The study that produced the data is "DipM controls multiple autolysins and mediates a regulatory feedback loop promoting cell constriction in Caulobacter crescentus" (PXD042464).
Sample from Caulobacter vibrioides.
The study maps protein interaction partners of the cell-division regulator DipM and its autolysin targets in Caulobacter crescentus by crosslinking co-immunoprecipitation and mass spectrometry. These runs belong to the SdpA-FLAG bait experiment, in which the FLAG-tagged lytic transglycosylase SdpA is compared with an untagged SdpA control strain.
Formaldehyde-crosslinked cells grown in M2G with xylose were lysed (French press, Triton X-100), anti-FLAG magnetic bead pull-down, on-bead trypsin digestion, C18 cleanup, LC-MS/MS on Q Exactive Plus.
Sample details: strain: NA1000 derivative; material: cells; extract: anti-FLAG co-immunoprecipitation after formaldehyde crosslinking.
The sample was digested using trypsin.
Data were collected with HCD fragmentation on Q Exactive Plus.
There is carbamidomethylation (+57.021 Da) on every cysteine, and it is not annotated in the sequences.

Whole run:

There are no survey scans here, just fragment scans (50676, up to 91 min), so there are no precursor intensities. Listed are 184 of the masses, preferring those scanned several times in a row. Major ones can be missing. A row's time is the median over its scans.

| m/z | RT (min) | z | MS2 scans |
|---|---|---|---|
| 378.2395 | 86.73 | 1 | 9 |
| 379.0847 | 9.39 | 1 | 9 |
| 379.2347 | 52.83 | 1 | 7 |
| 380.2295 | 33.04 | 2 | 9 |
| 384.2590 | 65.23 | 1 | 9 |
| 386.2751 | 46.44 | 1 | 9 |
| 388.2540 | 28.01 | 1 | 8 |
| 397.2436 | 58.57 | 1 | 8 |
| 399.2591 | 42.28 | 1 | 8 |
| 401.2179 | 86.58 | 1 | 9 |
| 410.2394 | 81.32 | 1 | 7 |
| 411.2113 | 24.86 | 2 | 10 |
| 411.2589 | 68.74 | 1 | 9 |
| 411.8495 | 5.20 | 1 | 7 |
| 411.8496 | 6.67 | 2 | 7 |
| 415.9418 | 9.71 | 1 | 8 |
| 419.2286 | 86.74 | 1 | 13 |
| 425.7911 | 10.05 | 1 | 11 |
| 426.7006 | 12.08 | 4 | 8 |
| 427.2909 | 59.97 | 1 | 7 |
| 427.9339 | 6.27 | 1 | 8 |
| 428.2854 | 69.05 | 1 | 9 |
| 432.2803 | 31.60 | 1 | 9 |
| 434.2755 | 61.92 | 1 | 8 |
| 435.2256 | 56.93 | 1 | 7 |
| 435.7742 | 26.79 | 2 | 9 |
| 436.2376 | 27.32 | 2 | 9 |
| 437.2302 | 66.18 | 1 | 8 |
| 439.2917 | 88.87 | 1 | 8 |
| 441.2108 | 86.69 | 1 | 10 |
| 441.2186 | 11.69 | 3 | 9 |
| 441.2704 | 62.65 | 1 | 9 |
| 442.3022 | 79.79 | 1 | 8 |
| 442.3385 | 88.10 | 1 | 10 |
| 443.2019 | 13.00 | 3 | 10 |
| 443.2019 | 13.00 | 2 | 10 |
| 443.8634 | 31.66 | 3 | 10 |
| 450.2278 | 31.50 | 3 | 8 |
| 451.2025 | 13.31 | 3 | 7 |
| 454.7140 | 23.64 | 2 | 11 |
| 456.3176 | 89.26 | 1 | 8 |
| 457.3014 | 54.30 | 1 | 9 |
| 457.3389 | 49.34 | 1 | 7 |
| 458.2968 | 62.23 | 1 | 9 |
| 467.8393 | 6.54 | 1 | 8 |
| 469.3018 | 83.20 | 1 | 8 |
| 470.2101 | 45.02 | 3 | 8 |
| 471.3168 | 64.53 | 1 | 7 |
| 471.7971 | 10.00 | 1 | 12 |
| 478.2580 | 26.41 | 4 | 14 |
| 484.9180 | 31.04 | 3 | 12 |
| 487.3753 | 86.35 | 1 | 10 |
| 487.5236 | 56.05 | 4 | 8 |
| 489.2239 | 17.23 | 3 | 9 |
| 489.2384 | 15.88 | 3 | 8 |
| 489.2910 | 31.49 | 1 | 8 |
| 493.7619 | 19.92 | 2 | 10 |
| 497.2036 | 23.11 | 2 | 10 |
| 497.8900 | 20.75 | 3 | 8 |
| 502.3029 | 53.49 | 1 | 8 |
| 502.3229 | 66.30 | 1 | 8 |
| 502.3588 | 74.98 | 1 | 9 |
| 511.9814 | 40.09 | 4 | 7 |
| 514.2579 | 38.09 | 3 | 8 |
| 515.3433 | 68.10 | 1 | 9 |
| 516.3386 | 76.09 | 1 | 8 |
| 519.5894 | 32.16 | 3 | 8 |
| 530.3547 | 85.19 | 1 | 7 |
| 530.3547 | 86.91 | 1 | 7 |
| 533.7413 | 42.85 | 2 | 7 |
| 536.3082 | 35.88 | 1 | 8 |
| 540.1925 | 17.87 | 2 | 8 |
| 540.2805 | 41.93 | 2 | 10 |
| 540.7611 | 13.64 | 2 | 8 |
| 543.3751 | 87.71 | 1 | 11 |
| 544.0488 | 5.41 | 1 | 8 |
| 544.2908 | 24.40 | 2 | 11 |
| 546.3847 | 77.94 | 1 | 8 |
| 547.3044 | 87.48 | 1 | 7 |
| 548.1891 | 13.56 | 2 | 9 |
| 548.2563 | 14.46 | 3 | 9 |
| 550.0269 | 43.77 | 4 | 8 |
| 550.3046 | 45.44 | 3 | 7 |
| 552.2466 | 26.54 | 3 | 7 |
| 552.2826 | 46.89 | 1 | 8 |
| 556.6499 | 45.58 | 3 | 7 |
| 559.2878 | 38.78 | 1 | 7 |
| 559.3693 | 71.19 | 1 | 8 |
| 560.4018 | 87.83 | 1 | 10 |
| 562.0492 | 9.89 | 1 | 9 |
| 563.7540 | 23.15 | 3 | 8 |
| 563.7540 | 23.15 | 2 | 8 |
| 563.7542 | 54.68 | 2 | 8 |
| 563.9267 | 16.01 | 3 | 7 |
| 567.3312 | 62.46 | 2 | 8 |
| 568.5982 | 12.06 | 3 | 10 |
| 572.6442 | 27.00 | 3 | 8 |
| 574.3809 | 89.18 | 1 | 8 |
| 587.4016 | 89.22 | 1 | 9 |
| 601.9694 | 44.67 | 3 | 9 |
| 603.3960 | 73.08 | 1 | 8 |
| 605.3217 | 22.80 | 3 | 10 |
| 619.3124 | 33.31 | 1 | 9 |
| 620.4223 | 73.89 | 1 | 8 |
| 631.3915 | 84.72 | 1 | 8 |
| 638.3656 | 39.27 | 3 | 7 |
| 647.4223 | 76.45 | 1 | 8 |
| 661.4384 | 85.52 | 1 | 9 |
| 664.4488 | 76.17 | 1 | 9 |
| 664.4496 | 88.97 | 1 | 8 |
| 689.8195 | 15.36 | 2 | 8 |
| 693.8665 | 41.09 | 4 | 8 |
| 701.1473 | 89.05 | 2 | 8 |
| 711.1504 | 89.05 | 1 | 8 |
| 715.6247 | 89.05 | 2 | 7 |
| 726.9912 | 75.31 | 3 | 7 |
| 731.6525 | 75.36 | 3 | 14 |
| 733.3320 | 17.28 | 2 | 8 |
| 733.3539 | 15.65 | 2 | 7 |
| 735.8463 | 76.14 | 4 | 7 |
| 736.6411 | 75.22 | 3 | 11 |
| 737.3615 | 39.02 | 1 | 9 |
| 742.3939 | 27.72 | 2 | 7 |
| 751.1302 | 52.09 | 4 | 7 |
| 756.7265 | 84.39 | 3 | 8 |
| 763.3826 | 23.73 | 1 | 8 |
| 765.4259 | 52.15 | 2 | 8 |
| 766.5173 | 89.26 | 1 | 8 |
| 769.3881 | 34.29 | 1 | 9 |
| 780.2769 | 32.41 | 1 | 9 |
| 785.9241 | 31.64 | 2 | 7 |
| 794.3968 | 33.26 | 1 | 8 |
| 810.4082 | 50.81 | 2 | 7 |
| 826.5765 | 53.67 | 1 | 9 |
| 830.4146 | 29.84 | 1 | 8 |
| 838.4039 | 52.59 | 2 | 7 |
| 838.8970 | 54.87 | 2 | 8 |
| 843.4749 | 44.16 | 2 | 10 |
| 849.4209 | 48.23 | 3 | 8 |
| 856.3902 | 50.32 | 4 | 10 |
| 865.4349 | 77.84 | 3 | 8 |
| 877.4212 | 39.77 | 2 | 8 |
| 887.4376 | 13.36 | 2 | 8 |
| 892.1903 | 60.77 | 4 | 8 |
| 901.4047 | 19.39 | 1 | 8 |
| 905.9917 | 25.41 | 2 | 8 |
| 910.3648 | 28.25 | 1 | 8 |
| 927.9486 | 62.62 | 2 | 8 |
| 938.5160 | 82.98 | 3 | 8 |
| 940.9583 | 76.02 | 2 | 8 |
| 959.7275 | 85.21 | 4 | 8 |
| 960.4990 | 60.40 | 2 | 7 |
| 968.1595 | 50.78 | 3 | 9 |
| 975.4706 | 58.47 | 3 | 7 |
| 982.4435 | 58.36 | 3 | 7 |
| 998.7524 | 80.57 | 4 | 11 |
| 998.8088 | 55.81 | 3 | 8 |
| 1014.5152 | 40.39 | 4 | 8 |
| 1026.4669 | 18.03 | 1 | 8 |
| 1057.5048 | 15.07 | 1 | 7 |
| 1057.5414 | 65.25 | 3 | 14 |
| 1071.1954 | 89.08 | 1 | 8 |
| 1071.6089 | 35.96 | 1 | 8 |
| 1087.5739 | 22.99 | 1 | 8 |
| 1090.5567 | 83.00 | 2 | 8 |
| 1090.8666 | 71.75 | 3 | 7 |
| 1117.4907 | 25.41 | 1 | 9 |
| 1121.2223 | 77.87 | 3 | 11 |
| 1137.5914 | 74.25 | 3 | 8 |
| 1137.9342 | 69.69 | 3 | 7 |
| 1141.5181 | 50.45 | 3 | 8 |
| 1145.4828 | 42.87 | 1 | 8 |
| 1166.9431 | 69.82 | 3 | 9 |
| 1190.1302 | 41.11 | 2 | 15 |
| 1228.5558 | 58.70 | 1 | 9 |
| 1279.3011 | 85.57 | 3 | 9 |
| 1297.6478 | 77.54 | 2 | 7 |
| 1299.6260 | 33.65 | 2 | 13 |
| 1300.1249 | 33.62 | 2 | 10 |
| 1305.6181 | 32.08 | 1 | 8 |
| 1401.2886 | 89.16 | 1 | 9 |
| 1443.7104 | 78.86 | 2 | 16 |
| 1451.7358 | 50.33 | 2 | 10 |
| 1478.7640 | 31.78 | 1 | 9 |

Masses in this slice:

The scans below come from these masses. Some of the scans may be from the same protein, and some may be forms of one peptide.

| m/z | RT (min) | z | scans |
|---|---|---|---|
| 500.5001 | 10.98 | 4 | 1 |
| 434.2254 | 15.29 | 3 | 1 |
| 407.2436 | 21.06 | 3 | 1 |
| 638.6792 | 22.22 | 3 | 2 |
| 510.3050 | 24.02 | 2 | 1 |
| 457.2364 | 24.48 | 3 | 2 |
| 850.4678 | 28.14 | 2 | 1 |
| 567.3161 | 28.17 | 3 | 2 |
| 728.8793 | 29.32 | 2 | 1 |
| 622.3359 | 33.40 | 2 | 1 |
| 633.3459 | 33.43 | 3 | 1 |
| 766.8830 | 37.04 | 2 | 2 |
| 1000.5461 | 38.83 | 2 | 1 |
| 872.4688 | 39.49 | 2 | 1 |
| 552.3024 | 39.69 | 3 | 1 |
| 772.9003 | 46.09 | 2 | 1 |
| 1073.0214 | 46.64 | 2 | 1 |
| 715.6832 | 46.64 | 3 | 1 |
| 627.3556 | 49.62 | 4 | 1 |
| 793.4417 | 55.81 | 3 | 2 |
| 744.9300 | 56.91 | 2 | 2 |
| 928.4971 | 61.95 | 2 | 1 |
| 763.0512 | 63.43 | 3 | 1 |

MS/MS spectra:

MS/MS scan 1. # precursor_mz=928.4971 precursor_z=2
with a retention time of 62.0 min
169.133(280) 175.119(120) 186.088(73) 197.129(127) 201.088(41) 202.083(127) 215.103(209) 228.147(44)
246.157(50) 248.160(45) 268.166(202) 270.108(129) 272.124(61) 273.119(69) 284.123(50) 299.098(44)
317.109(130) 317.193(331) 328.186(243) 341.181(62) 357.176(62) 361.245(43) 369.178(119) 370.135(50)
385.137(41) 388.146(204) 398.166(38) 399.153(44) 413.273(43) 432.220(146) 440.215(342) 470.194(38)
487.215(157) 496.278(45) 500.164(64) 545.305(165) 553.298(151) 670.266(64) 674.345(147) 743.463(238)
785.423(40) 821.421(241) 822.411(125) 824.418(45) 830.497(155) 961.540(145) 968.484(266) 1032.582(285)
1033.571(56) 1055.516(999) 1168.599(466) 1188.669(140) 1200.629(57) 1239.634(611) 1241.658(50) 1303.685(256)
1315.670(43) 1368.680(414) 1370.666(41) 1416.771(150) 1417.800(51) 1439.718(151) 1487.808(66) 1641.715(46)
Top candidate: GDPVAIDGVAMSPATLLTK
Match probability: 99%
Matched peaks:
248.160: y2
268.166: internal-PVA
270.108: b3
272.124: internal-DGV
341.181: a4
357.176: internal-AIDG
361.245: y3
369.178: b4
440.215: b5
496.278: internal-PVAID
553.298: b6
743.463: y7
785.423: y16-NH3 2+
824.418: b9
830.497: y8
961.540: y9
1032.582: y10
1188.669: y12
1303.685: y13
1416.771: y14
1487.808: y15

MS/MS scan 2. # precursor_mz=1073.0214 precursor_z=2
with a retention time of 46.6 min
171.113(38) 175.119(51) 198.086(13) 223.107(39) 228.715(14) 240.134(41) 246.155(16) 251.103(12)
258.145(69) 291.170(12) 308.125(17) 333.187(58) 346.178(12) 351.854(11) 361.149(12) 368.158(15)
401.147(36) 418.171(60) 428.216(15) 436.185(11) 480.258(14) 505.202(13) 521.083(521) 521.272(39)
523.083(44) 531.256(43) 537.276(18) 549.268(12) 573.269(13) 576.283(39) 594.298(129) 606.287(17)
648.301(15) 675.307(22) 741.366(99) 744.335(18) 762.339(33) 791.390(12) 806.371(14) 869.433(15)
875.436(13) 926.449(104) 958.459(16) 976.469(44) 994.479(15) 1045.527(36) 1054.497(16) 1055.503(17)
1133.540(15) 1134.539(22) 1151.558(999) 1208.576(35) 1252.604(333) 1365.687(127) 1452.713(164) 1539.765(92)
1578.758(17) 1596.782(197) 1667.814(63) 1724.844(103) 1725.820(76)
Top candidate: GLSYGAGSSLTPQGQFGGFSAR
Match probability: 99%
Matched peaks:
171.113: b2
175.119: y1
223.107: internal-SY-CO
240.134: b3-H2O
246.155: y2
251.103: internal-SY
258.145: b3
308.125: internal-SYG
333.187: y3
480.258: y4
521.272: a6
531.256: b6-H2O
537.276: y5
549.268: b6
576.283: y11 2+
594.298: y6
606.287: b7
675.307: b8-H2O
741.366: y7
762.339: b9-H2O
869.433: y8
875.436: b10-H2O
926.449: y9
976.469: b11-H2O
994.479: b11
1054.497: y10
1055.503: y10 M+1
1133.540: y11-H2O
1134.539: y11-NH3
1151.558: y11
1252.604: y12
1365.687: y13
1452.713: y14
1539.765: y15
1578.758: y16-H2O
1596.782: y16
1667.814: y17
1724.844: y18

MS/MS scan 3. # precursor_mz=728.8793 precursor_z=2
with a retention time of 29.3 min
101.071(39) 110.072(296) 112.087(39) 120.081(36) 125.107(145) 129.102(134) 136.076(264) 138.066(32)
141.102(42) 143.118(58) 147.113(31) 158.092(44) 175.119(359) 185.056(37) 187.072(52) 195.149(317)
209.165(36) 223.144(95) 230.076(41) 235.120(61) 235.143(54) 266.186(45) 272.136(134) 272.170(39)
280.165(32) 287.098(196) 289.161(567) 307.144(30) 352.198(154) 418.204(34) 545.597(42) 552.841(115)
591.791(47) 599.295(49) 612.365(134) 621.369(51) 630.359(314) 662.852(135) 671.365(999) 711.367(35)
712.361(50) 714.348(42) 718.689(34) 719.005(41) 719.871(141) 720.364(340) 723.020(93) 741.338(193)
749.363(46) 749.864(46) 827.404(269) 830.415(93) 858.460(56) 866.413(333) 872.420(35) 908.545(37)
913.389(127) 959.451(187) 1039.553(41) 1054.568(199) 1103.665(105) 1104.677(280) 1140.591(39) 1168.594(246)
Top candidate: DNGVGRLDLVENR
Match probability: 99%
Matched peaks:
112.087: Imm-R-NH3
158.092: y1-NH3
175.119: y1
230.076: b2
272.136: y2-NH3
287.098: b3
289.161: y2
418.204: y3
599.295: b6
630.359: y5
662.852: y12-NH3 2+
671.365: y12 2+
719.871: parent-H2O 2+
720.364: parent-NH3 2+
827.404: b8
858.460: y7
1039.553: b10
1054.568: y9-NH3
1168.594: b11

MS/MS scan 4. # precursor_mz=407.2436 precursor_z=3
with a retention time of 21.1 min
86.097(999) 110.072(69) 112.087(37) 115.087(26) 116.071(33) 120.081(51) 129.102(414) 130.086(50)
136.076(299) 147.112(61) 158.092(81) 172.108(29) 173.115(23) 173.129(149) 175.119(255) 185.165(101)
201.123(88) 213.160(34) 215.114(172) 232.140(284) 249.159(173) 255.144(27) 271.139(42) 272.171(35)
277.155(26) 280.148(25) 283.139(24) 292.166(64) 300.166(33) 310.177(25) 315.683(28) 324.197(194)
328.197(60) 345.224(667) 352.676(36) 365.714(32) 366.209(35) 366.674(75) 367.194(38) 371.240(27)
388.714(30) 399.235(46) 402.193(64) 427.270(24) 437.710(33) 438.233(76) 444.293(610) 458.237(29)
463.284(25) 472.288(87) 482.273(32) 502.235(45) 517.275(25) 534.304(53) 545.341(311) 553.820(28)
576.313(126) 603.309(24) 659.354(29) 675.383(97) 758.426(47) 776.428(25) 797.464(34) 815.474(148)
Top candidate: LYKGNVTVIGR
Match probability: 99%
Matched peaks:
86.097: Imm-L/I
112.087: Imm-R-NH3
136.076: Imm-Y
158.092: y1-NH3
173.115: y3 2+
173.129: internal-VT-CO
175.119: y1
185.165: internal-VI-CO
201.123: internal-VT
213.160: internal-VI
215.114: y2-NH3
232.140: y2
249.159: a2
271.139: internal-GNV
277.155: b2
280.148: b5-NH3 2+
292.166: internal-YK
300.166: internal-KGN
328.197: y3-NH3
345.224: y3
399.235: y8-H2O 2+
427.270: y4-NH3
444.293: y4
463.284: y9-H2O 2+
472.288: y9 2+
545.341: y5
553.820: y10 2+
576.313: b5
675.383: b6
758.426: b7-H2O
776.428: b7
797.464: y8-H2O
815.474: y8

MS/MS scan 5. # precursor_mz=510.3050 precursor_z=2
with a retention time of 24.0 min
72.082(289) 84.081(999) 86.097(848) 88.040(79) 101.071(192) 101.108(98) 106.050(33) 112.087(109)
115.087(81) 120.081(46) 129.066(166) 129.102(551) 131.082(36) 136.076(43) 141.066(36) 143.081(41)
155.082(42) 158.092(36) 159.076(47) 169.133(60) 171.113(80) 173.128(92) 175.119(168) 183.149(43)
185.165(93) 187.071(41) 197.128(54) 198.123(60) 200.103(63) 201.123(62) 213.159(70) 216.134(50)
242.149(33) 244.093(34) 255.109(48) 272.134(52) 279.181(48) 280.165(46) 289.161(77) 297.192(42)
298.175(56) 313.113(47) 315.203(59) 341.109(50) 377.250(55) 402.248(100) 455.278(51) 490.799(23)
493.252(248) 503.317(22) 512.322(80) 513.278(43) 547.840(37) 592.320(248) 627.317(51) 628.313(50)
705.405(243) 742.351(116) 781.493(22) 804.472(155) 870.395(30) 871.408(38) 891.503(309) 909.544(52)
Top candidate: KSVLVGGFGR
Match probability: 98%
Matched peaks:
72.082: Imm-V
84.081: Imm-K-NH3
86.097: Imm-L/I
101.108: a1
112.087: Imm-R-NH3
120.081: Imm-F
158.092: y1-NH3
175.119: y1
185.165: internal-VL-CO
198.123: b2-H2O
213.159: internal-VL
216.134: b2
297.192: b3-H2O
298.175: b3-NH3
315.203: b3
493.252: y5
592.320: y6
705.405: y7
804.472: y8
891.503: y9

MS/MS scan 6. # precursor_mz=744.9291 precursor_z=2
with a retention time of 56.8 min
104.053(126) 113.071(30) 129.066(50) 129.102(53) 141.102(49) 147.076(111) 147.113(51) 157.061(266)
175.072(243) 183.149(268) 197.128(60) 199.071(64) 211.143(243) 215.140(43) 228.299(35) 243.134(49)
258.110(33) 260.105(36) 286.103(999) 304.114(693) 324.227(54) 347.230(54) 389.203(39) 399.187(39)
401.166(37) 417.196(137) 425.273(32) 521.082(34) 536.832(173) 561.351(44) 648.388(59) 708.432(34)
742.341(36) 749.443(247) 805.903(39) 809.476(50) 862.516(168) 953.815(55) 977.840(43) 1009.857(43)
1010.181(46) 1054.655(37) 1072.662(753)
Top candidate: SSELPLITSTLTVK
Match probability: 99%
Matched peaks:
129.102: y1-H2O
147.076: a2
147.113: y1
157.061: b2-H2O
175.072: b2
183.149: internal-LP-CO
197.128: internal-IT-H2O
211.143: internal-LP
215.140: internal-IT
243.134: internal-EL
286.103: b3-H2O
304.114: b3
324.227: internal-LPL
347.230: y3
389.203: a4
399.187: b4-H2O
417.196: b4
425.273: internal-PLIT
536.832: y10 2+
561.351: y5
648.388: y6
749.443: y7
862.516: y8
1054.655: y10-H2O
1072.662: y10

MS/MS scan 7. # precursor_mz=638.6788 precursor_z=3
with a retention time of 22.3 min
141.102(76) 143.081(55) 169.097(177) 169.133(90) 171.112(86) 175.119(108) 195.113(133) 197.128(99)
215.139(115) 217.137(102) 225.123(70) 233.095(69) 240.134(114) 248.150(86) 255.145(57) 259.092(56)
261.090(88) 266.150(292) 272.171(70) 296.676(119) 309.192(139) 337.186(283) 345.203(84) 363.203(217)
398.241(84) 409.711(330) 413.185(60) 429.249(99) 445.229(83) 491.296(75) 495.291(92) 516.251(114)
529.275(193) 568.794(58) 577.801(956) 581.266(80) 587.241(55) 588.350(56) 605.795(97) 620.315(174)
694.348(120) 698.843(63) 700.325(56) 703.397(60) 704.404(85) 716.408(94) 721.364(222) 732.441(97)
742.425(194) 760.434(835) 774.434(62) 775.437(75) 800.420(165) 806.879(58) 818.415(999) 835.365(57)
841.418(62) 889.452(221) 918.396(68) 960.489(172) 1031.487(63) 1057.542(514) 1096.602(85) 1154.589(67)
Top candidate: KPATPPPAPPAAPTGYQPR
Match probability: 99%
Matched peaks:
141.102: internal-PA-CO
143.081: internal-AA
169.097: internal-PA
175.119: y1
195.113: internal-PP
240.134: internal-PAA
248.150: b5 2+
255.145: y2-NH3
266.150: internal-PPA
272.171: y2
296.676: b6 2+
337.186: internal-APPA
345.203: b7 2+
363.203: internal-PPPA
398.241: b4
409.711: y7 2+
429.249: b9 2+
445.229: y8 2+
495.291: b5
529.275: y10 2+
568.794: y11-H2O 2+
577.801: y11 2+
620.315: y5
721.364: y6
732.441: a8
742.425: b8-H2O
760.434: b8
818.415: y7
889.452: y8
960.489: y9
1057.542: y10
1154.589: y11

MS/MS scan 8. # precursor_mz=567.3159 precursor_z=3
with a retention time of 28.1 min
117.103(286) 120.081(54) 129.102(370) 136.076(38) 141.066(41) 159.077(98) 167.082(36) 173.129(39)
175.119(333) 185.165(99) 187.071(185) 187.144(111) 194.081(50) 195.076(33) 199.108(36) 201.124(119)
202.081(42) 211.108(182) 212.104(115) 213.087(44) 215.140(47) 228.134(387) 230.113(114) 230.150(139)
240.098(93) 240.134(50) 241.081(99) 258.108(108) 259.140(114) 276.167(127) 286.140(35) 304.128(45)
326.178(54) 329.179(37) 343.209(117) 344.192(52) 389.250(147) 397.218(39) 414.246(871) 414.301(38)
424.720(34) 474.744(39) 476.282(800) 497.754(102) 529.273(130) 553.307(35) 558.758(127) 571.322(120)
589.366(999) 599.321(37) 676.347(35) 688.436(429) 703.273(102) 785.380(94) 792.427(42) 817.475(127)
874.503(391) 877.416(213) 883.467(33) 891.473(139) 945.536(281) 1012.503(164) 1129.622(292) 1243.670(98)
Top candidate: VQTKNPSAGEVISLTR
Match probability: 99%
Matched peaks:
141.066: internal-SA-H2O
159.077: internal-SA
173.129: internal-IS-CO
175.119: y1
187.071: internal-GE
187.144: internal-LT-CO
201.124: internal-IS
211.108: b2-NH3
212.104: internal-NP
215.140: internal-LT
228.134: b2
230.113: internal-QT
230.150: internal-TK
240.098: internal-AGE-H2O
258.108: internal-AGE
259.140: y2-NH3
276.167: y2
286.140: internal-GEV
326.178: b6-NH3 2+
329.179: b3
344.192: internal-TKN
389.250: y3
476.282: y4
497.754: b10-H2O 2+
553.307: b5-H2O
571.322: b5
589.366: y5
688.436: y6
792.427: y15-NH3 2+
817.475: y7
874.503: y8
883.467: b9
945.536: y9
1012.503: b10
1129.622: y11
1243.670: y12

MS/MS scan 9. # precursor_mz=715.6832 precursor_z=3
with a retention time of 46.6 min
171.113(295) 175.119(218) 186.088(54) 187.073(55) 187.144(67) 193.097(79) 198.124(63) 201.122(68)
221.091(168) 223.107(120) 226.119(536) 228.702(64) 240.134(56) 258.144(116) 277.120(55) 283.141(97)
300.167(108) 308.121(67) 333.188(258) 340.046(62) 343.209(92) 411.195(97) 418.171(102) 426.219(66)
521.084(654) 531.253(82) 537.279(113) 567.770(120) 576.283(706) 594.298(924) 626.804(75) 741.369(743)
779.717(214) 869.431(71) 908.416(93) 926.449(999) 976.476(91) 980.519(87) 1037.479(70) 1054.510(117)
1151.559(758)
The same neutral mass as scan 2, in a different charge state and at about the same time. Recurring here: that scan's y5, y6, y7, y8, y9, y10, y11 and y11 2+.
Top candidate: GLSYGAGSSLTPQGQFGGFSAR
Match probability: 99%
Matched peaks:
171.113: b2
175.119: y1
186.088: internal-QG
193.097: internal-YG-CO
198.124: internal-PQ-CO
201.122: internal-LS
221.091: internal-YG
226.119: internal-PQ
240.134: b3-H2O
258.144: b3
283.141: internal-PQG
333.188: y3
411.195: internal-PQGQ
531.253: b6-H2O
537.279: y5
567.770: y11-NH3 2+
576.283: y11 2+
594.298: y6
626.804: y12 2+
741.369: y7
869.431: y8
926.449: y9
976.476: b11-H2O
1037.479: y10-NH3
1054.510: y10
1151.559: y11

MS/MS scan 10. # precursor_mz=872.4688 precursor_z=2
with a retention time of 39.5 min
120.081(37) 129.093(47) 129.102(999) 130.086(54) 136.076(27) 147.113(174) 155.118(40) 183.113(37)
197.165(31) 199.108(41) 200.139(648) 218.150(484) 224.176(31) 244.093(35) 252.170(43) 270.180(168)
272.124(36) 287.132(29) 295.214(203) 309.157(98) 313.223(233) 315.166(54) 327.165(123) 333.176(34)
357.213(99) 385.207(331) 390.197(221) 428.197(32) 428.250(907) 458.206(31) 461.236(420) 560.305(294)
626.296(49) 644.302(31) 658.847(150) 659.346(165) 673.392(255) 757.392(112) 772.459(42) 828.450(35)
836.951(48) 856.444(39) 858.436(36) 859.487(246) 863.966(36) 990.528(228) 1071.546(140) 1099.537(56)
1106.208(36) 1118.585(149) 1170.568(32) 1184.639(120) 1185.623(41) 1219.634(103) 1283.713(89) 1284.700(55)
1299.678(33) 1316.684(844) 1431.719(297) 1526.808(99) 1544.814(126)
Top candidate: AKLDPTQMSVIVAGDAK
Match probability: 99%
Matched peaks:
129.102: y1-H2O
130.086: y1-NH3
147.113: y1
183.113: b2-NH3
199.108: internal-PT
200.139: b2
218.150: y2
244.093: internal-AGD
295.214: b3-H2O
309.157: internal-PTQ-H2O
313.223: b3
315.166: y3-H2O
327.165: internal-PTQ
333.176: y3
357.213: internal-KLD
390.197: y4
428.250: b4
458.206: internal-PTQM
461.236: y5
560.305: y6
658.847: y13 2+
659.346: y13 2+ M+1
673.392: y7
772.459: y8
836.951: y16 2+
859.487: y9
863.966: parent-NH3 2+
990.528: y10
1071.546: b10
1118.585: y11
1184.639: b11
1219.634: y12
1283.713: b12
1299.678: y13-NH3
1316.684: y13
1431.719: y14
1526.808: b15
1544.814: y15

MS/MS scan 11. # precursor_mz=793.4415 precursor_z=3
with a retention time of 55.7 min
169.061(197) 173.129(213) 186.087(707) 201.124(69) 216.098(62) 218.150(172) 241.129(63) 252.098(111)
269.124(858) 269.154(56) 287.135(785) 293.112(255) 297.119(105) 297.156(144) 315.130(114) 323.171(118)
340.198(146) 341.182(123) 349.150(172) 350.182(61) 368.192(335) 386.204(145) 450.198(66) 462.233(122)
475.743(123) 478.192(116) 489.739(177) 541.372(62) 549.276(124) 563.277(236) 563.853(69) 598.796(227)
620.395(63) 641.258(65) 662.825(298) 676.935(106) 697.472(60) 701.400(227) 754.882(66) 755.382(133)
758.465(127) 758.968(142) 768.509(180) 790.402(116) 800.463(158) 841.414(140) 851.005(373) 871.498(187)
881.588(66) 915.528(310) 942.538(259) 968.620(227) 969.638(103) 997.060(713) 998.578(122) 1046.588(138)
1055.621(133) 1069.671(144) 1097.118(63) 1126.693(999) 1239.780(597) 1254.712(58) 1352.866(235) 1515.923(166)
Top candidate: ANTVYEGQYLLGTSIARPLIAK
Match probability: 99%
Matched peaks:
169.061: b2-NH3
186.087: b2
201.124: y2-NH3
216.098: internal-NT
218.150: y2
269.124: b3-H2O
287.135: b3
293.112: internal-YE
297.119: internal-EGQ-H2O
315.130: internal-EGQ
349.150: internal-GQY
368.192: b4-H2O
386.204: b4
462.233: internal-GQYL
478.192: internal-YEGQ
541.372: y5
563.853: y11 2+
620.395: y12 2+
676.935: y13 2+
697.472: y6
758.465: y14 2+
758.968: y14 2+ M+1
768.509: y7
851.005: y16 2+
881.588: y8
915.528: y17 2+
968.620: y9
997.060: y18 2+
1046.588: y19 2+
1069.671: y10
1097.118: y20 2+
1126.693: y11
1239.780: y12
1352.866: y13
1515.923: y14
Probably mixed in: LRDADAAAGHFAQIAAVGASPITR/3 at m/z 793.76, with y8 800.463, b9 841.414, y9 871.498, y10 942.538, y11 1055.621, y13 1254.712

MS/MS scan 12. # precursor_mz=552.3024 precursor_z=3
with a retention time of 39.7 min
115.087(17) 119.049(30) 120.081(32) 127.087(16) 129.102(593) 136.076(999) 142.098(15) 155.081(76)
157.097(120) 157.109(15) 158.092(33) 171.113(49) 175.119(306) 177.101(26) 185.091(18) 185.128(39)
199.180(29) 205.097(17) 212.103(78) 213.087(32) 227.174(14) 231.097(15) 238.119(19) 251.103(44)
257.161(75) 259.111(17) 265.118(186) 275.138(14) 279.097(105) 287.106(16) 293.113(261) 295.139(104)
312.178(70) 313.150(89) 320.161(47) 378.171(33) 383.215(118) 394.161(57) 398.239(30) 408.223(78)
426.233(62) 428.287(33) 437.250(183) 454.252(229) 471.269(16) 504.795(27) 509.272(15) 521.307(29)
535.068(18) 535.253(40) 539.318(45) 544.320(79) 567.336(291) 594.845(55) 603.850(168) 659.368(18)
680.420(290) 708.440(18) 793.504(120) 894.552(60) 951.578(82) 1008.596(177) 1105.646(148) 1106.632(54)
Top candidate: GVYETPGGTILLAAHR
Match probability: 99%
Matched peaks:
127.087: internal-PG-CO
129.102: a2
136.076: Imm-Y
155.081: internal-PG
157.097: b2
157.109: y1-H2O
158.092: y1-NH3
175.119: y1
185.128: internal-LA
199.180: internal-IL-CO
212.103: internal-PGG
213.087: internal-ET-H2O
227.174: internal-IL
231.097: internal-ET
265.118: internal-YE-CO
293.113: internal-YE
312.178: y2
313.150: internal-TPGG
320.161: b3
383.215: y3
394.161: internal-YET
426.233: internal-PGGTI
454.252: y4
539.318: internal-PGGTIL
544.320: y11-H2O 2+
567.336: y5
594.845: y12-H2O 2+
603.850: y12 2+
659.368: y13-H2O 2+
680.420: y6
793.504: y7
894.552: y8
951.578: y9
1008.596: y10
1105.646: y11

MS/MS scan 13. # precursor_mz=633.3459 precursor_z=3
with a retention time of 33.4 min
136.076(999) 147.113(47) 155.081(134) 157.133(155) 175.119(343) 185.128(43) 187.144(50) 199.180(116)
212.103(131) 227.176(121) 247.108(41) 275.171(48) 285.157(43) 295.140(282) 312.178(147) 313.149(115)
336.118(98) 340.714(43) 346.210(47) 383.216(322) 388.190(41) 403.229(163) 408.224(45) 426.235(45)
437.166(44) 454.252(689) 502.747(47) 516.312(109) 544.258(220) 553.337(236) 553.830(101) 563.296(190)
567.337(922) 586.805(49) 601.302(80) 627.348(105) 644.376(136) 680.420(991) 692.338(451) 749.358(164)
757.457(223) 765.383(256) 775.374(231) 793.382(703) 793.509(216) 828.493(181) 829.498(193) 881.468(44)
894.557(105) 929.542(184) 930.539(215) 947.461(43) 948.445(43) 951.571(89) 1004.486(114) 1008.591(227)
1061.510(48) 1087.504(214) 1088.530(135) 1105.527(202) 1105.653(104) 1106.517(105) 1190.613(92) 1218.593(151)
Against scan 12, the neutral mass is about 243.13 Da heavier. Shared peaks include scan 12's y4, y5, y6, y7, y8, y9, y10 and y11. Moved by the same mass: scan 12's b3 to 563.296 (b5 here).
Top candidate: SRGVYETPGGTILLAAHR
Match probability: 99%
Matched peaks:
136.076: Imm-Y
155.081: internal-PG
157.133: internal-LA-CO
175.119: y1
185.128: internal-LA
199.180: internal-IL-CO
212.103: internal-PGG
227.176: internal-IL
312.178: y2
313.149: internal-TPGG
340.714: y6 2+
383.216: y3
388.190: b7-H2O 2+
426.235: internal-PGGTI
454.252: y4
502.747: b10 2+
544.258: b11-H2O 2+
553.337: y11 2+
563.296: b5
567.337: y5
601.302: b12-NH3 2+
627.348: parent-H2O 3+
680.420: y6
692.338: b6
775.374: b7-H2O
793.382: b7
793.509: y7
894.557: y8
947.461: b9
951.571: y9
1004.486: b10
1008.591: y10
1087.504: b11-H2O
1105.527: b11
1105.653: y11
1190.613: a12
1218.593: b12

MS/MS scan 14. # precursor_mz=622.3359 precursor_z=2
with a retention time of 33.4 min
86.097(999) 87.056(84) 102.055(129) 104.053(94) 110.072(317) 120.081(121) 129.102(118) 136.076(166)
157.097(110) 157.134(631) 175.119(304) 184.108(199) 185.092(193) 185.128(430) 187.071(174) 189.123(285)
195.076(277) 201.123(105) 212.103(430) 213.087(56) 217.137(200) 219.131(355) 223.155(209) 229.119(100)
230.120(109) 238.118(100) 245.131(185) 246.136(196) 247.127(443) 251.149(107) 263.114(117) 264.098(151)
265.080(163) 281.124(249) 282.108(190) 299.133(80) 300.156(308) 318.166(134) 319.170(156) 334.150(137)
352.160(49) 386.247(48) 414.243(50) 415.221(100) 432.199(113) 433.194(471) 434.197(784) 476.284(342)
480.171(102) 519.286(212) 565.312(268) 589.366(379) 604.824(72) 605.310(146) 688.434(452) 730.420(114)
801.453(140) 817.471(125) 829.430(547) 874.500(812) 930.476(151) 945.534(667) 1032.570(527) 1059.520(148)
Against scan 8, the neutral mass is about 456.27 Da lighter. Shared peaks include scan 8's y1, y4, y5, y6, y7, y8 and y9.
Top candidate: NPSAGEVISLTR
Match probability: 99%
Matched peaks:
86.097: Imm-L/I
87.056: a1
102.055: Imm-E
157.097: internal-PS-CO
175.119: y1
184.108: a2
185.092: internal-PS
187.071: internal-GE
195.076: b2-NH3
201.123: internal-IS
212.103: b2
229.119: internal-EV
281.124: b3-H2O
282.108: b3-NH3
299.133: b3
352.160: b4-H2O
476.284: y4
565.312: y11 2+
589.366: y5
688.434: y6
817.471: y7
874.500: y8
945.534: y9
1032.570: y10

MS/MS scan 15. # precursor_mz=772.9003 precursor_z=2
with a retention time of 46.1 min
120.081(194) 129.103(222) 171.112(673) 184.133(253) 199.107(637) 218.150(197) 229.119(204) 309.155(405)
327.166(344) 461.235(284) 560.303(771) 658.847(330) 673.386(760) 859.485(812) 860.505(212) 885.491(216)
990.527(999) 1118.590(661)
Compared with scan 10, the neutral mass is about 199.14 Da lighter. The peaks in common include scan 10's y2, y5, y6, y7, y9, y10, y11 and y13 2+. Shifted by that mass: that scan's b4 to 229.119 (b2 here).
Top candidate: LDPTQMSVIVAGDAK
Match probability: 99%
Matched peaks:
129.103: y1-H2O
171.112: internal-VA
199.107: internal-PT
218.150: y2
229.119: b2
309.155: internal-PTQ-H2O
327.166: internal-PTQ
461.235: y5
560.303: y6
658.847: y13 2+
673.386: y7
859.485: y9
990.527: y10
1118.590: y11

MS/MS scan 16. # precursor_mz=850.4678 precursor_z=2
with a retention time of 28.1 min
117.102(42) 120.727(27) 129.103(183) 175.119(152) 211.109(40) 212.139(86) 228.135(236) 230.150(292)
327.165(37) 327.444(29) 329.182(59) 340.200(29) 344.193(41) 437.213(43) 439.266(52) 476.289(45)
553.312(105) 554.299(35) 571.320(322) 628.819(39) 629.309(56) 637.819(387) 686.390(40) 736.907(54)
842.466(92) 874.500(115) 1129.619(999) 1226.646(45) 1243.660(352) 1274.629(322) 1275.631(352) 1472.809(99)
The same neutral mass as scan 8, in a different charge state and at about the same time. Shared peaks include scan 8's b2, b3, b5, y1, y4, y8, y11 and y12.
Top candidate: VQTKNPSAGEVISLTR
Match probability: 90%
Matched peaks:
175.119: y1
211.109: b2-NH3
212.139: internal-TK-H2O
228.135: b2
230.150: internal-TK
329.182: b3
340.200: internal-KNP
344.193: internal-TKN
439.266: b4-H2O
476.289: y4
553.312: b5-H2O
554.299: b5-NH3
571.320: b5
686.390: y13 2+
736.907: y14 2+
874.500: y8
1129.619: y11
1226.646: y12-NH3
1243.660: y12
1472.809: y14

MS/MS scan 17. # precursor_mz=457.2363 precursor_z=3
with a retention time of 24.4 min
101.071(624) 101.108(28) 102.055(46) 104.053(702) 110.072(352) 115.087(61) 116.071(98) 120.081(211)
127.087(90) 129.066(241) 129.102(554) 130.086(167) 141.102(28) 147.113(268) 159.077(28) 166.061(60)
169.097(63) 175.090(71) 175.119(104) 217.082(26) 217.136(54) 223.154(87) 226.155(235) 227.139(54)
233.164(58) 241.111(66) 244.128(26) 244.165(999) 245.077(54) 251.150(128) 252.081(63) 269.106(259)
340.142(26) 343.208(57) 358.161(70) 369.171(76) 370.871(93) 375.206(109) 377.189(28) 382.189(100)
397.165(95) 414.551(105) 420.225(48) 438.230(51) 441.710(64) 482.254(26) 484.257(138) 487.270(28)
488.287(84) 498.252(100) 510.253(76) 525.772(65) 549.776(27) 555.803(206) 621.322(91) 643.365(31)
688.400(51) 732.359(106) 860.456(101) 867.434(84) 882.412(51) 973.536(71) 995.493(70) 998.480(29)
Top candidate: GAMHLKDELMPK
Match probability: 99%
Matched peaks:
101.071: a2
101.108: Imm-K
102.055: Imm-E
104.053: Imm-M
110.072: Imm-H
129.066: b2
129.102: y1-H2O
130.086: y1-NH3
147.113: y1
217.082: internal-DE-CO
223.154: internal-HL-CO
226.155: y2-H2O
227.139: y2-NH3
241.111: internal-MH-CO
244.128: internal-KD
244.165: y2
245.077: internal-DE
251.150: internal-HL
269.106: internal-MH
340.142: internal-AMH
358.161: internal-DEL
369.171: a4
370.871: y9 3+
375.206: y3
377.189: b7 2+
382.189: internal-MHL
397.165: b4
414.551: y10 3+
438.230: y11 3+
441.710: b8 2+
482.254: a5
487.270: y8 2+
488.287: y4
498.252: b9 2+
510.253: b5
555.803: y9 2+
621.322: y10 2+
732.359: y6
860.456: y7
882.412: b8
973.536: y8
995.493: b9

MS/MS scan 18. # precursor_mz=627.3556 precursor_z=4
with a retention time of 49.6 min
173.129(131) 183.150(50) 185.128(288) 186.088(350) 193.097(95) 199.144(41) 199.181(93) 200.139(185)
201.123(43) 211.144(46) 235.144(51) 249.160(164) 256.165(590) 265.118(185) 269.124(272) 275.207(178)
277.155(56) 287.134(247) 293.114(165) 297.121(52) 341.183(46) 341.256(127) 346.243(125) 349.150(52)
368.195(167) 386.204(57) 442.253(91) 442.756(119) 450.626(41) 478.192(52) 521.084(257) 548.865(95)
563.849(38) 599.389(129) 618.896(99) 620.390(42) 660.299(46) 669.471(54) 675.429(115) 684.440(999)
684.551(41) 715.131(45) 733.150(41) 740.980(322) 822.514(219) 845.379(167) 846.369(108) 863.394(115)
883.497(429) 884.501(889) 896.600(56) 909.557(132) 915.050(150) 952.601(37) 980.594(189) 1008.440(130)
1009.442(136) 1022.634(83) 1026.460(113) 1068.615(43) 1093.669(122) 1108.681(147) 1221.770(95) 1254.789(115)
Against scan 11, the neutral mass is about 128.09 Da heavier. Shared peaks include that scan's b2, b3 and b4. Moved by the same mass, divided by the ion's charge: scan 11's y2 to 346.243 (y3 here), y5 to 669.471 (y6 here), y7 to 896.600 (y8 here), y11 to 1254.789 (y12 here), y12 2+ to 684.440 (y13 2+ here).
Top candidate: ANTVYEGQYLLGTSIARPLIAKK
Match probability: 99%
Matched peaks:
173.129: internal-TV-CO
183.150: internal-PL-CO
185.128: internal-IA
186.088: b2
200.139: internal-AK
201.123: internal-TV
211.144: internal-PL
249.160: internal-YL-CO
265.118: internal-YE-CO
269.124: b3-H2O
275.207: y2
277.155: internal-YL
287.134: b3
293.114: internal-YE
346.243: y3
349.150: internal-GQY
368.195: b4-H2O
386.204: b4
478.192: internal-YEGQ
548.865: y10 2+
599.389: y11 2+
618.896: y12-H2O 2+
660.299: b6-H2O
669.471: y6
675.429: y13-H2O 2+
684.440: y13 2+
740.980: y14 2+
822.514: y15 2+
845.379: b8-H2O
846.369: b8-NH3
863.394: b8
896.600: y8
915.050: y17 2+
1008.440: b9-H2O
1009.442: b9-NH3
1026.460: b9
1254.789: y12

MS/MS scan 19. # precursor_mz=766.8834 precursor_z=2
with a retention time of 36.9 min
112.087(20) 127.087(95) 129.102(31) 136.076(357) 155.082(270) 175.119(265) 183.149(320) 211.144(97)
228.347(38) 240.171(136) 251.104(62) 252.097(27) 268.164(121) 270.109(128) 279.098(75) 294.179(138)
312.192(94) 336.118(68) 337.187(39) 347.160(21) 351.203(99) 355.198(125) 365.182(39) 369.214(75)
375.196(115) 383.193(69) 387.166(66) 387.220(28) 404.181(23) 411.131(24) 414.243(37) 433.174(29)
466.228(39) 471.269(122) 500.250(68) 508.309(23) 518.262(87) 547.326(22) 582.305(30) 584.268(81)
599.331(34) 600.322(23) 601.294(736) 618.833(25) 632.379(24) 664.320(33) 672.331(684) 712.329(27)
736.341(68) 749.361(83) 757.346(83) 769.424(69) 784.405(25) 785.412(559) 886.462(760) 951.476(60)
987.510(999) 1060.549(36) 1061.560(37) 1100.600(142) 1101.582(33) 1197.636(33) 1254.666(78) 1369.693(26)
Top candidate: YDGPITTLAPEAER
Match probability: 99%
Matched peaks:
112.087: Imm-R-NH3
127.087: internal-GP-CO
136.076: Imm-Y
155.082: internal-GP
175.119: y1
183.149: internal-PI-CO
211.144: internal-PI
251.104: a2
268.164: internal-GPI
270.109: internal-DGP
279.098: b2
294.179: internal-PIT-H2O
312.192: internal-PIT
336.118: b3
369.214: internal-GPIT
375.196: y3
383.193: internal-DGPI
433.174: b4
584.268: y5-NH3
599.331: y11 2+
601.294: y5
618.833: y12-H2O 2+
672.331: y6
785.412: y7
886.462: y8
987.510: y9
1100.600: y10
1197.636: y11
1254.666: y12
1369.693: y13

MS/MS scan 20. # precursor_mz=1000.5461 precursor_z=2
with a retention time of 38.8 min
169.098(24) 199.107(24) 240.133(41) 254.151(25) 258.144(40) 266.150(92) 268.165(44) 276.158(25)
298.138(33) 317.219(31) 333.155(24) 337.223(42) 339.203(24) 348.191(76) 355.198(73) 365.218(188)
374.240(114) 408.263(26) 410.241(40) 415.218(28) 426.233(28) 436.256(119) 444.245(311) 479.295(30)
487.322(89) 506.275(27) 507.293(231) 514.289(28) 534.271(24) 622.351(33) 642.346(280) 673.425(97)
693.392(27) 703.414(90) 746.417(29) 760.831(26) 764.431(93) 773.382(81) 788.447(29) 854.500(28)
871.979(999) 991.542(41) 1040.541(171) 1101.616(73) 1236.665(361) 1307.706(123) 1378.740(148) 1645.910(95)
Top candidate: EKPPAVAAPVPAVMPTPAEK
Match probability: 99%
Matched peaks:
169.098: internal-PA
199.107: internal-PT
240.133: b2-H2O
258.144: b2
266.150: internal-PPA
268.165: internal-PAV
276.158: y2
298.138: internal-PAE
339.203: internal-PAVA
355.198: b3
365.218: internal-PPAV
410.241: internal-PAVAA
426.233: y4-H2O
436.256: internal-PPAVA
444.245: y4
507.293: internal-PPAVAA
622.351: b6
642.346: y6
693.392: b7
746.417: b8-H2O
764.431: b8
773.382: y7
871.979: y18 2+
991.542: parent-H2O 2+
1040.541: y10
1236.665: y12
1307.706: y13
1378.740: y14
1645.910: y17

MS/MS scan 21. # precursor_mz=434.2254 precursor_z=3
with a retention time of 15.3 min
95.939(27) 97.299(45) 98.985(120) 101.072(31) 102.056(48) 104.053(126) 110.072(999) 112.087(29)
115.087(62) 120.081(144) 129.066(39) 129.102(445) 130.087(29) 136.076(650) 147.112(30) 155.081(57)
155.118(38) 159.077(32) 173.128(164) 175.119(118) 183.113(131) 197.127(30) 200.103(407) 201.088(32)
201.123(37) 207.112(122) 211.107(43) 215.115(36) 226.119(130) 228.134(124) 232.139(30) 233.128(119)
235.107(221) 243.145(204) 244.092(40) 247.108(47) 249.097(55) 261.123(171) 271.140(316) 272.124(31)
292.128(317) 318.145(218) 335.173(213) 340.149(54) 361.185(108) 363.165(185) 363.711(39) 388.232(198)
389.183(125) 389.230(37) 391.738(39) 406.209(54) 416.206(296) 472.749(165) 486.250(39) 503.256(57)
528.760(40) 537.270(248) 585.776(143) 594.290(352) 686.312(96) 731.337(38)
Top candidate: LNELGRDN[+0.9840]GVGR
Match probability: 99%
Matched peaks:
102.056: Imm-E
112.087: Imm-R-NH3
175.119: y1
211.107: b2-NH3
215.115: y2-NH3
228.134: b2
232.139: y2
272.124: internal-N[+0.9840]GV
340.149: b3-NH3
388.232: y4
416.206: y8 2+
472.749: y9 2+
503.256: y5
528.760: y10-NH3 2+
537.270: y10 2+
585.776: y11-NH3 2+
594.290: y11 2+

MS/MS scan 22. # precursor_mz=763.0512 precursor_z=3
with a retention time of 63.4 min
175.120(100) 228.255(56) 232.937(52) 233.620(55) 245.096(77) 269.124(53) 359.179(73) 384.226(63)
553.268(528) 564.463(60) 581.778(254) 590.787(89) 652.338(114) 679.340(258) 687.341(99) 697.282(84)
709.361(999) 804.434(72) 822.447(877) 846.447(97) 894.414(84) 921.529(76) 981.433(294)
Top candidate: ADPSYYQGVVANTVLGVGFSSR
Match probability: 90%
Matched peaks:
175.120: y1
384.226: internal-QGVV
553.268: y5
652.338: y6
697.282: b6
709.361: y7
804.434: y8-H2O
822.447: y8
921.529: y9
981.433: b9

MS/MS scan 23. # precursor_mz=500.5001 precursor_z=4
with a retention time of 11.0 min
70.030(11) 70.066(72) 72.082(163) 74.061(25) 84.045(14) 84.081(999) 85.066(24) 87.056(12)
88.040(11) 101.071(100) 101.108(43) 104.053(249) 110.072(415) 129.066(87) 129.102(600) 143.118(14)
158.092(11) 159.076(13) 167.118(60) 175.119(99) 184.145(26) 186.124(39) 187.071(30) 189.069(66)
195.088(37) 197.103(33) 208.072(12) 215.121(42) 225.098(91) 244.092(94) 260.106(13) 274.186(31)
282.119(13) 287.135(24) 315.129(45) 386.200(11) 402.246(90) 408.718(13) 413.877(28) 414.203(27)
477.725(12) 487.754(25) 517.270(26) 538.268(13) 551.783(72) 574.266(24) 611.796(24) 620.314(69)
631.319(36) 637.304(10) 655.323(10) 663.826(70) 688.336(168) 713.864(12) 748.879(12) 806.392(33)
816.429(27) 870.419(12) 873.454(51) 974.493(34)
Top candidate: KMGADAVSHGATGKGNDQVR
Match probability: 99%
Matched peaks:
72.082: Imm-V
74.061: Imm-T
84.045: Imm-Q-NH3
84.081: Imm-K-NH3
87.056: Imm-N
88.040: Imm-D
101.071: Imm-Q
101.108: a1
104.053: Imm-M
110.072: Imm-H
129.066: internal-GA
158.092: y1-NH3
159.076: internal-TG
175.119: y1
186.124: internal-GK
187.071: internal-AD
189.069: internal-MG
195.088: internal-HG
197.103: internal-SH-CO
225.098: internal-SH
244.092: internal-DQ
260.106: internal-MGA
274.186: y2
282.119: internal-SHG
287.135: internal-GATG
315.129: internal-GADA
402.246: y3
408.718: y7 2+
413.877: y12 3+
477.725: b10 2+
487.754: y9 2+
517.270: y4
551.783: y11 2+
574.266: b6
611.796: y12-NH3 2+
620.314: y12 2+
631.319: y5
655.323: b7-H2O
663.826: y13 2+
688.336: y6
748.879: y15 2+
806.392: y16 2+
816.429: y7
870.419: y18 2+
873.454: y8
974.493: y9

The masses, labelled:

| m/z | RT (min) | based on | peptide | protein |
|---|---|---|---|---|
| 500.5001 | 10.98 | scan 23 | KMGADAVSHGATGKGNDQVR | argG |
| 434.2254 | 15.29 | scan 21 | LNELGRDN[+0.9840]GVGR | argG |
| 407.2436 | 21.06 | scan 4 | LYKGNVTVIGR | argG |
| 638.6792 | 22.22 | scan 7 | KPATPPPAPPAAPTGYQPR | Peptidase, M16 family (A0A0H3CC94) |
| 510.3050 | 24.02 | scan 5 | KSVLVGGFGR | Peptidase, M16 family (A0A0H3CC94) |
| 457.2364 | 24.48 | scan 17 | GAMHLKDELMPK | argG |
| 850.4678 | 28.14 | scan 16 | VQTKNPSAGEVISLTR | Peptidase, M16 family (A0A0H3CC94) |
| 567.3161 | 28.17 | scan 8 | VQTKNPSAGEVISLTR | Peptidase, M16 family (A0A0H3CC94) |
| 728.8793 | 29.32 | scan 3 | DNGVGRLDLVENR | argG |
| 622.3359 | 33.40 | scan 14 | NPSAGEVISLTR | Peptidase, M16 family (A0A0H3CC94) |
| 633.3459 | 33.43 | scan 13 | SRGVYETPGGTILLAAHR | argG |
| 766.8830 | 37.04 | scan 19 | YDGPITTLAPEAER | Peptidase, M16 family (A0A0H3CC94) |
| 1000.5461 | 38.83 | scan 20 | EKPPAVAAPVPAVMPTPAEK | Peptidase, M16 family (A0A0H3CC94) |
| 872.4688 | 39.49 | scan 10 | AKLDPTQMSVIVAGDAK | Peptidase, M16 family (A0A0H3CC94) |
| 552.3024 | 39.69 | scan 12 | GVYETPGGTILLAAHR | argG |
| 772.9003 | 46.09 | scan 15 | LDPTQMSVIVAGDAK | Peptidase, M16 family (A0A0H3CC94) |
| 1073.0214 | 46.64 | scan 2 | GLSYGAGSSLTPQGQFGGFSAR | Peptidase, M16 family (A0A0H3CC94) |
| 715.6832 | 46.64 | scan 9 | GLSYGAGSSLTPQGQFGGFSAR | Peptidase, M16 family (A0A0H3CC94) |
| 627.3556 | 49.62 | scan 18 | ANTVYEGQYLLGTSIARPLIAKK | argG |
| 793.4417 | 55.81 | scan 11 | ANTVYEGQYLLGTSIARPLIAK | argG |
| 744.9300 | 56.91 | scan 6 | SSELPLITSTLTVK | Peptidase, M16 family (A0A0H3CC94) |
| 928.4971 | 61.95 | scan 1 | GDPVAIDGVAMSPATLLTK | argG |
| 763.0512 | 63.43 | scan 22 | ADPSYYQGVVANTVLGVGFSSR | Peptidase, M16 family (A0A0H3CC94) |

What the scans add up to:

- Scans 1, 3, 4, 11, 12, 13, 17, 18, 21 and 23: 10 peptides of Argininosuccinate synthase (argG, B8GXL9). These scans cover residues 84-106, 113-132, 233-270, 276-293, 303-314 and 351-361 of its 408 residues.
- Scans 2, 5, 6, 7, 8, 9, 10, 14, 15, 16, 19, 20 and 22: 11 peptides of Peptidase, M16 family (CCNA_03699, A0A0H3CC94). These scans cover residues 479-512, 525-538, 717-735, 759-780, 790-827, 847-856 and 902-918 of its 948 residues.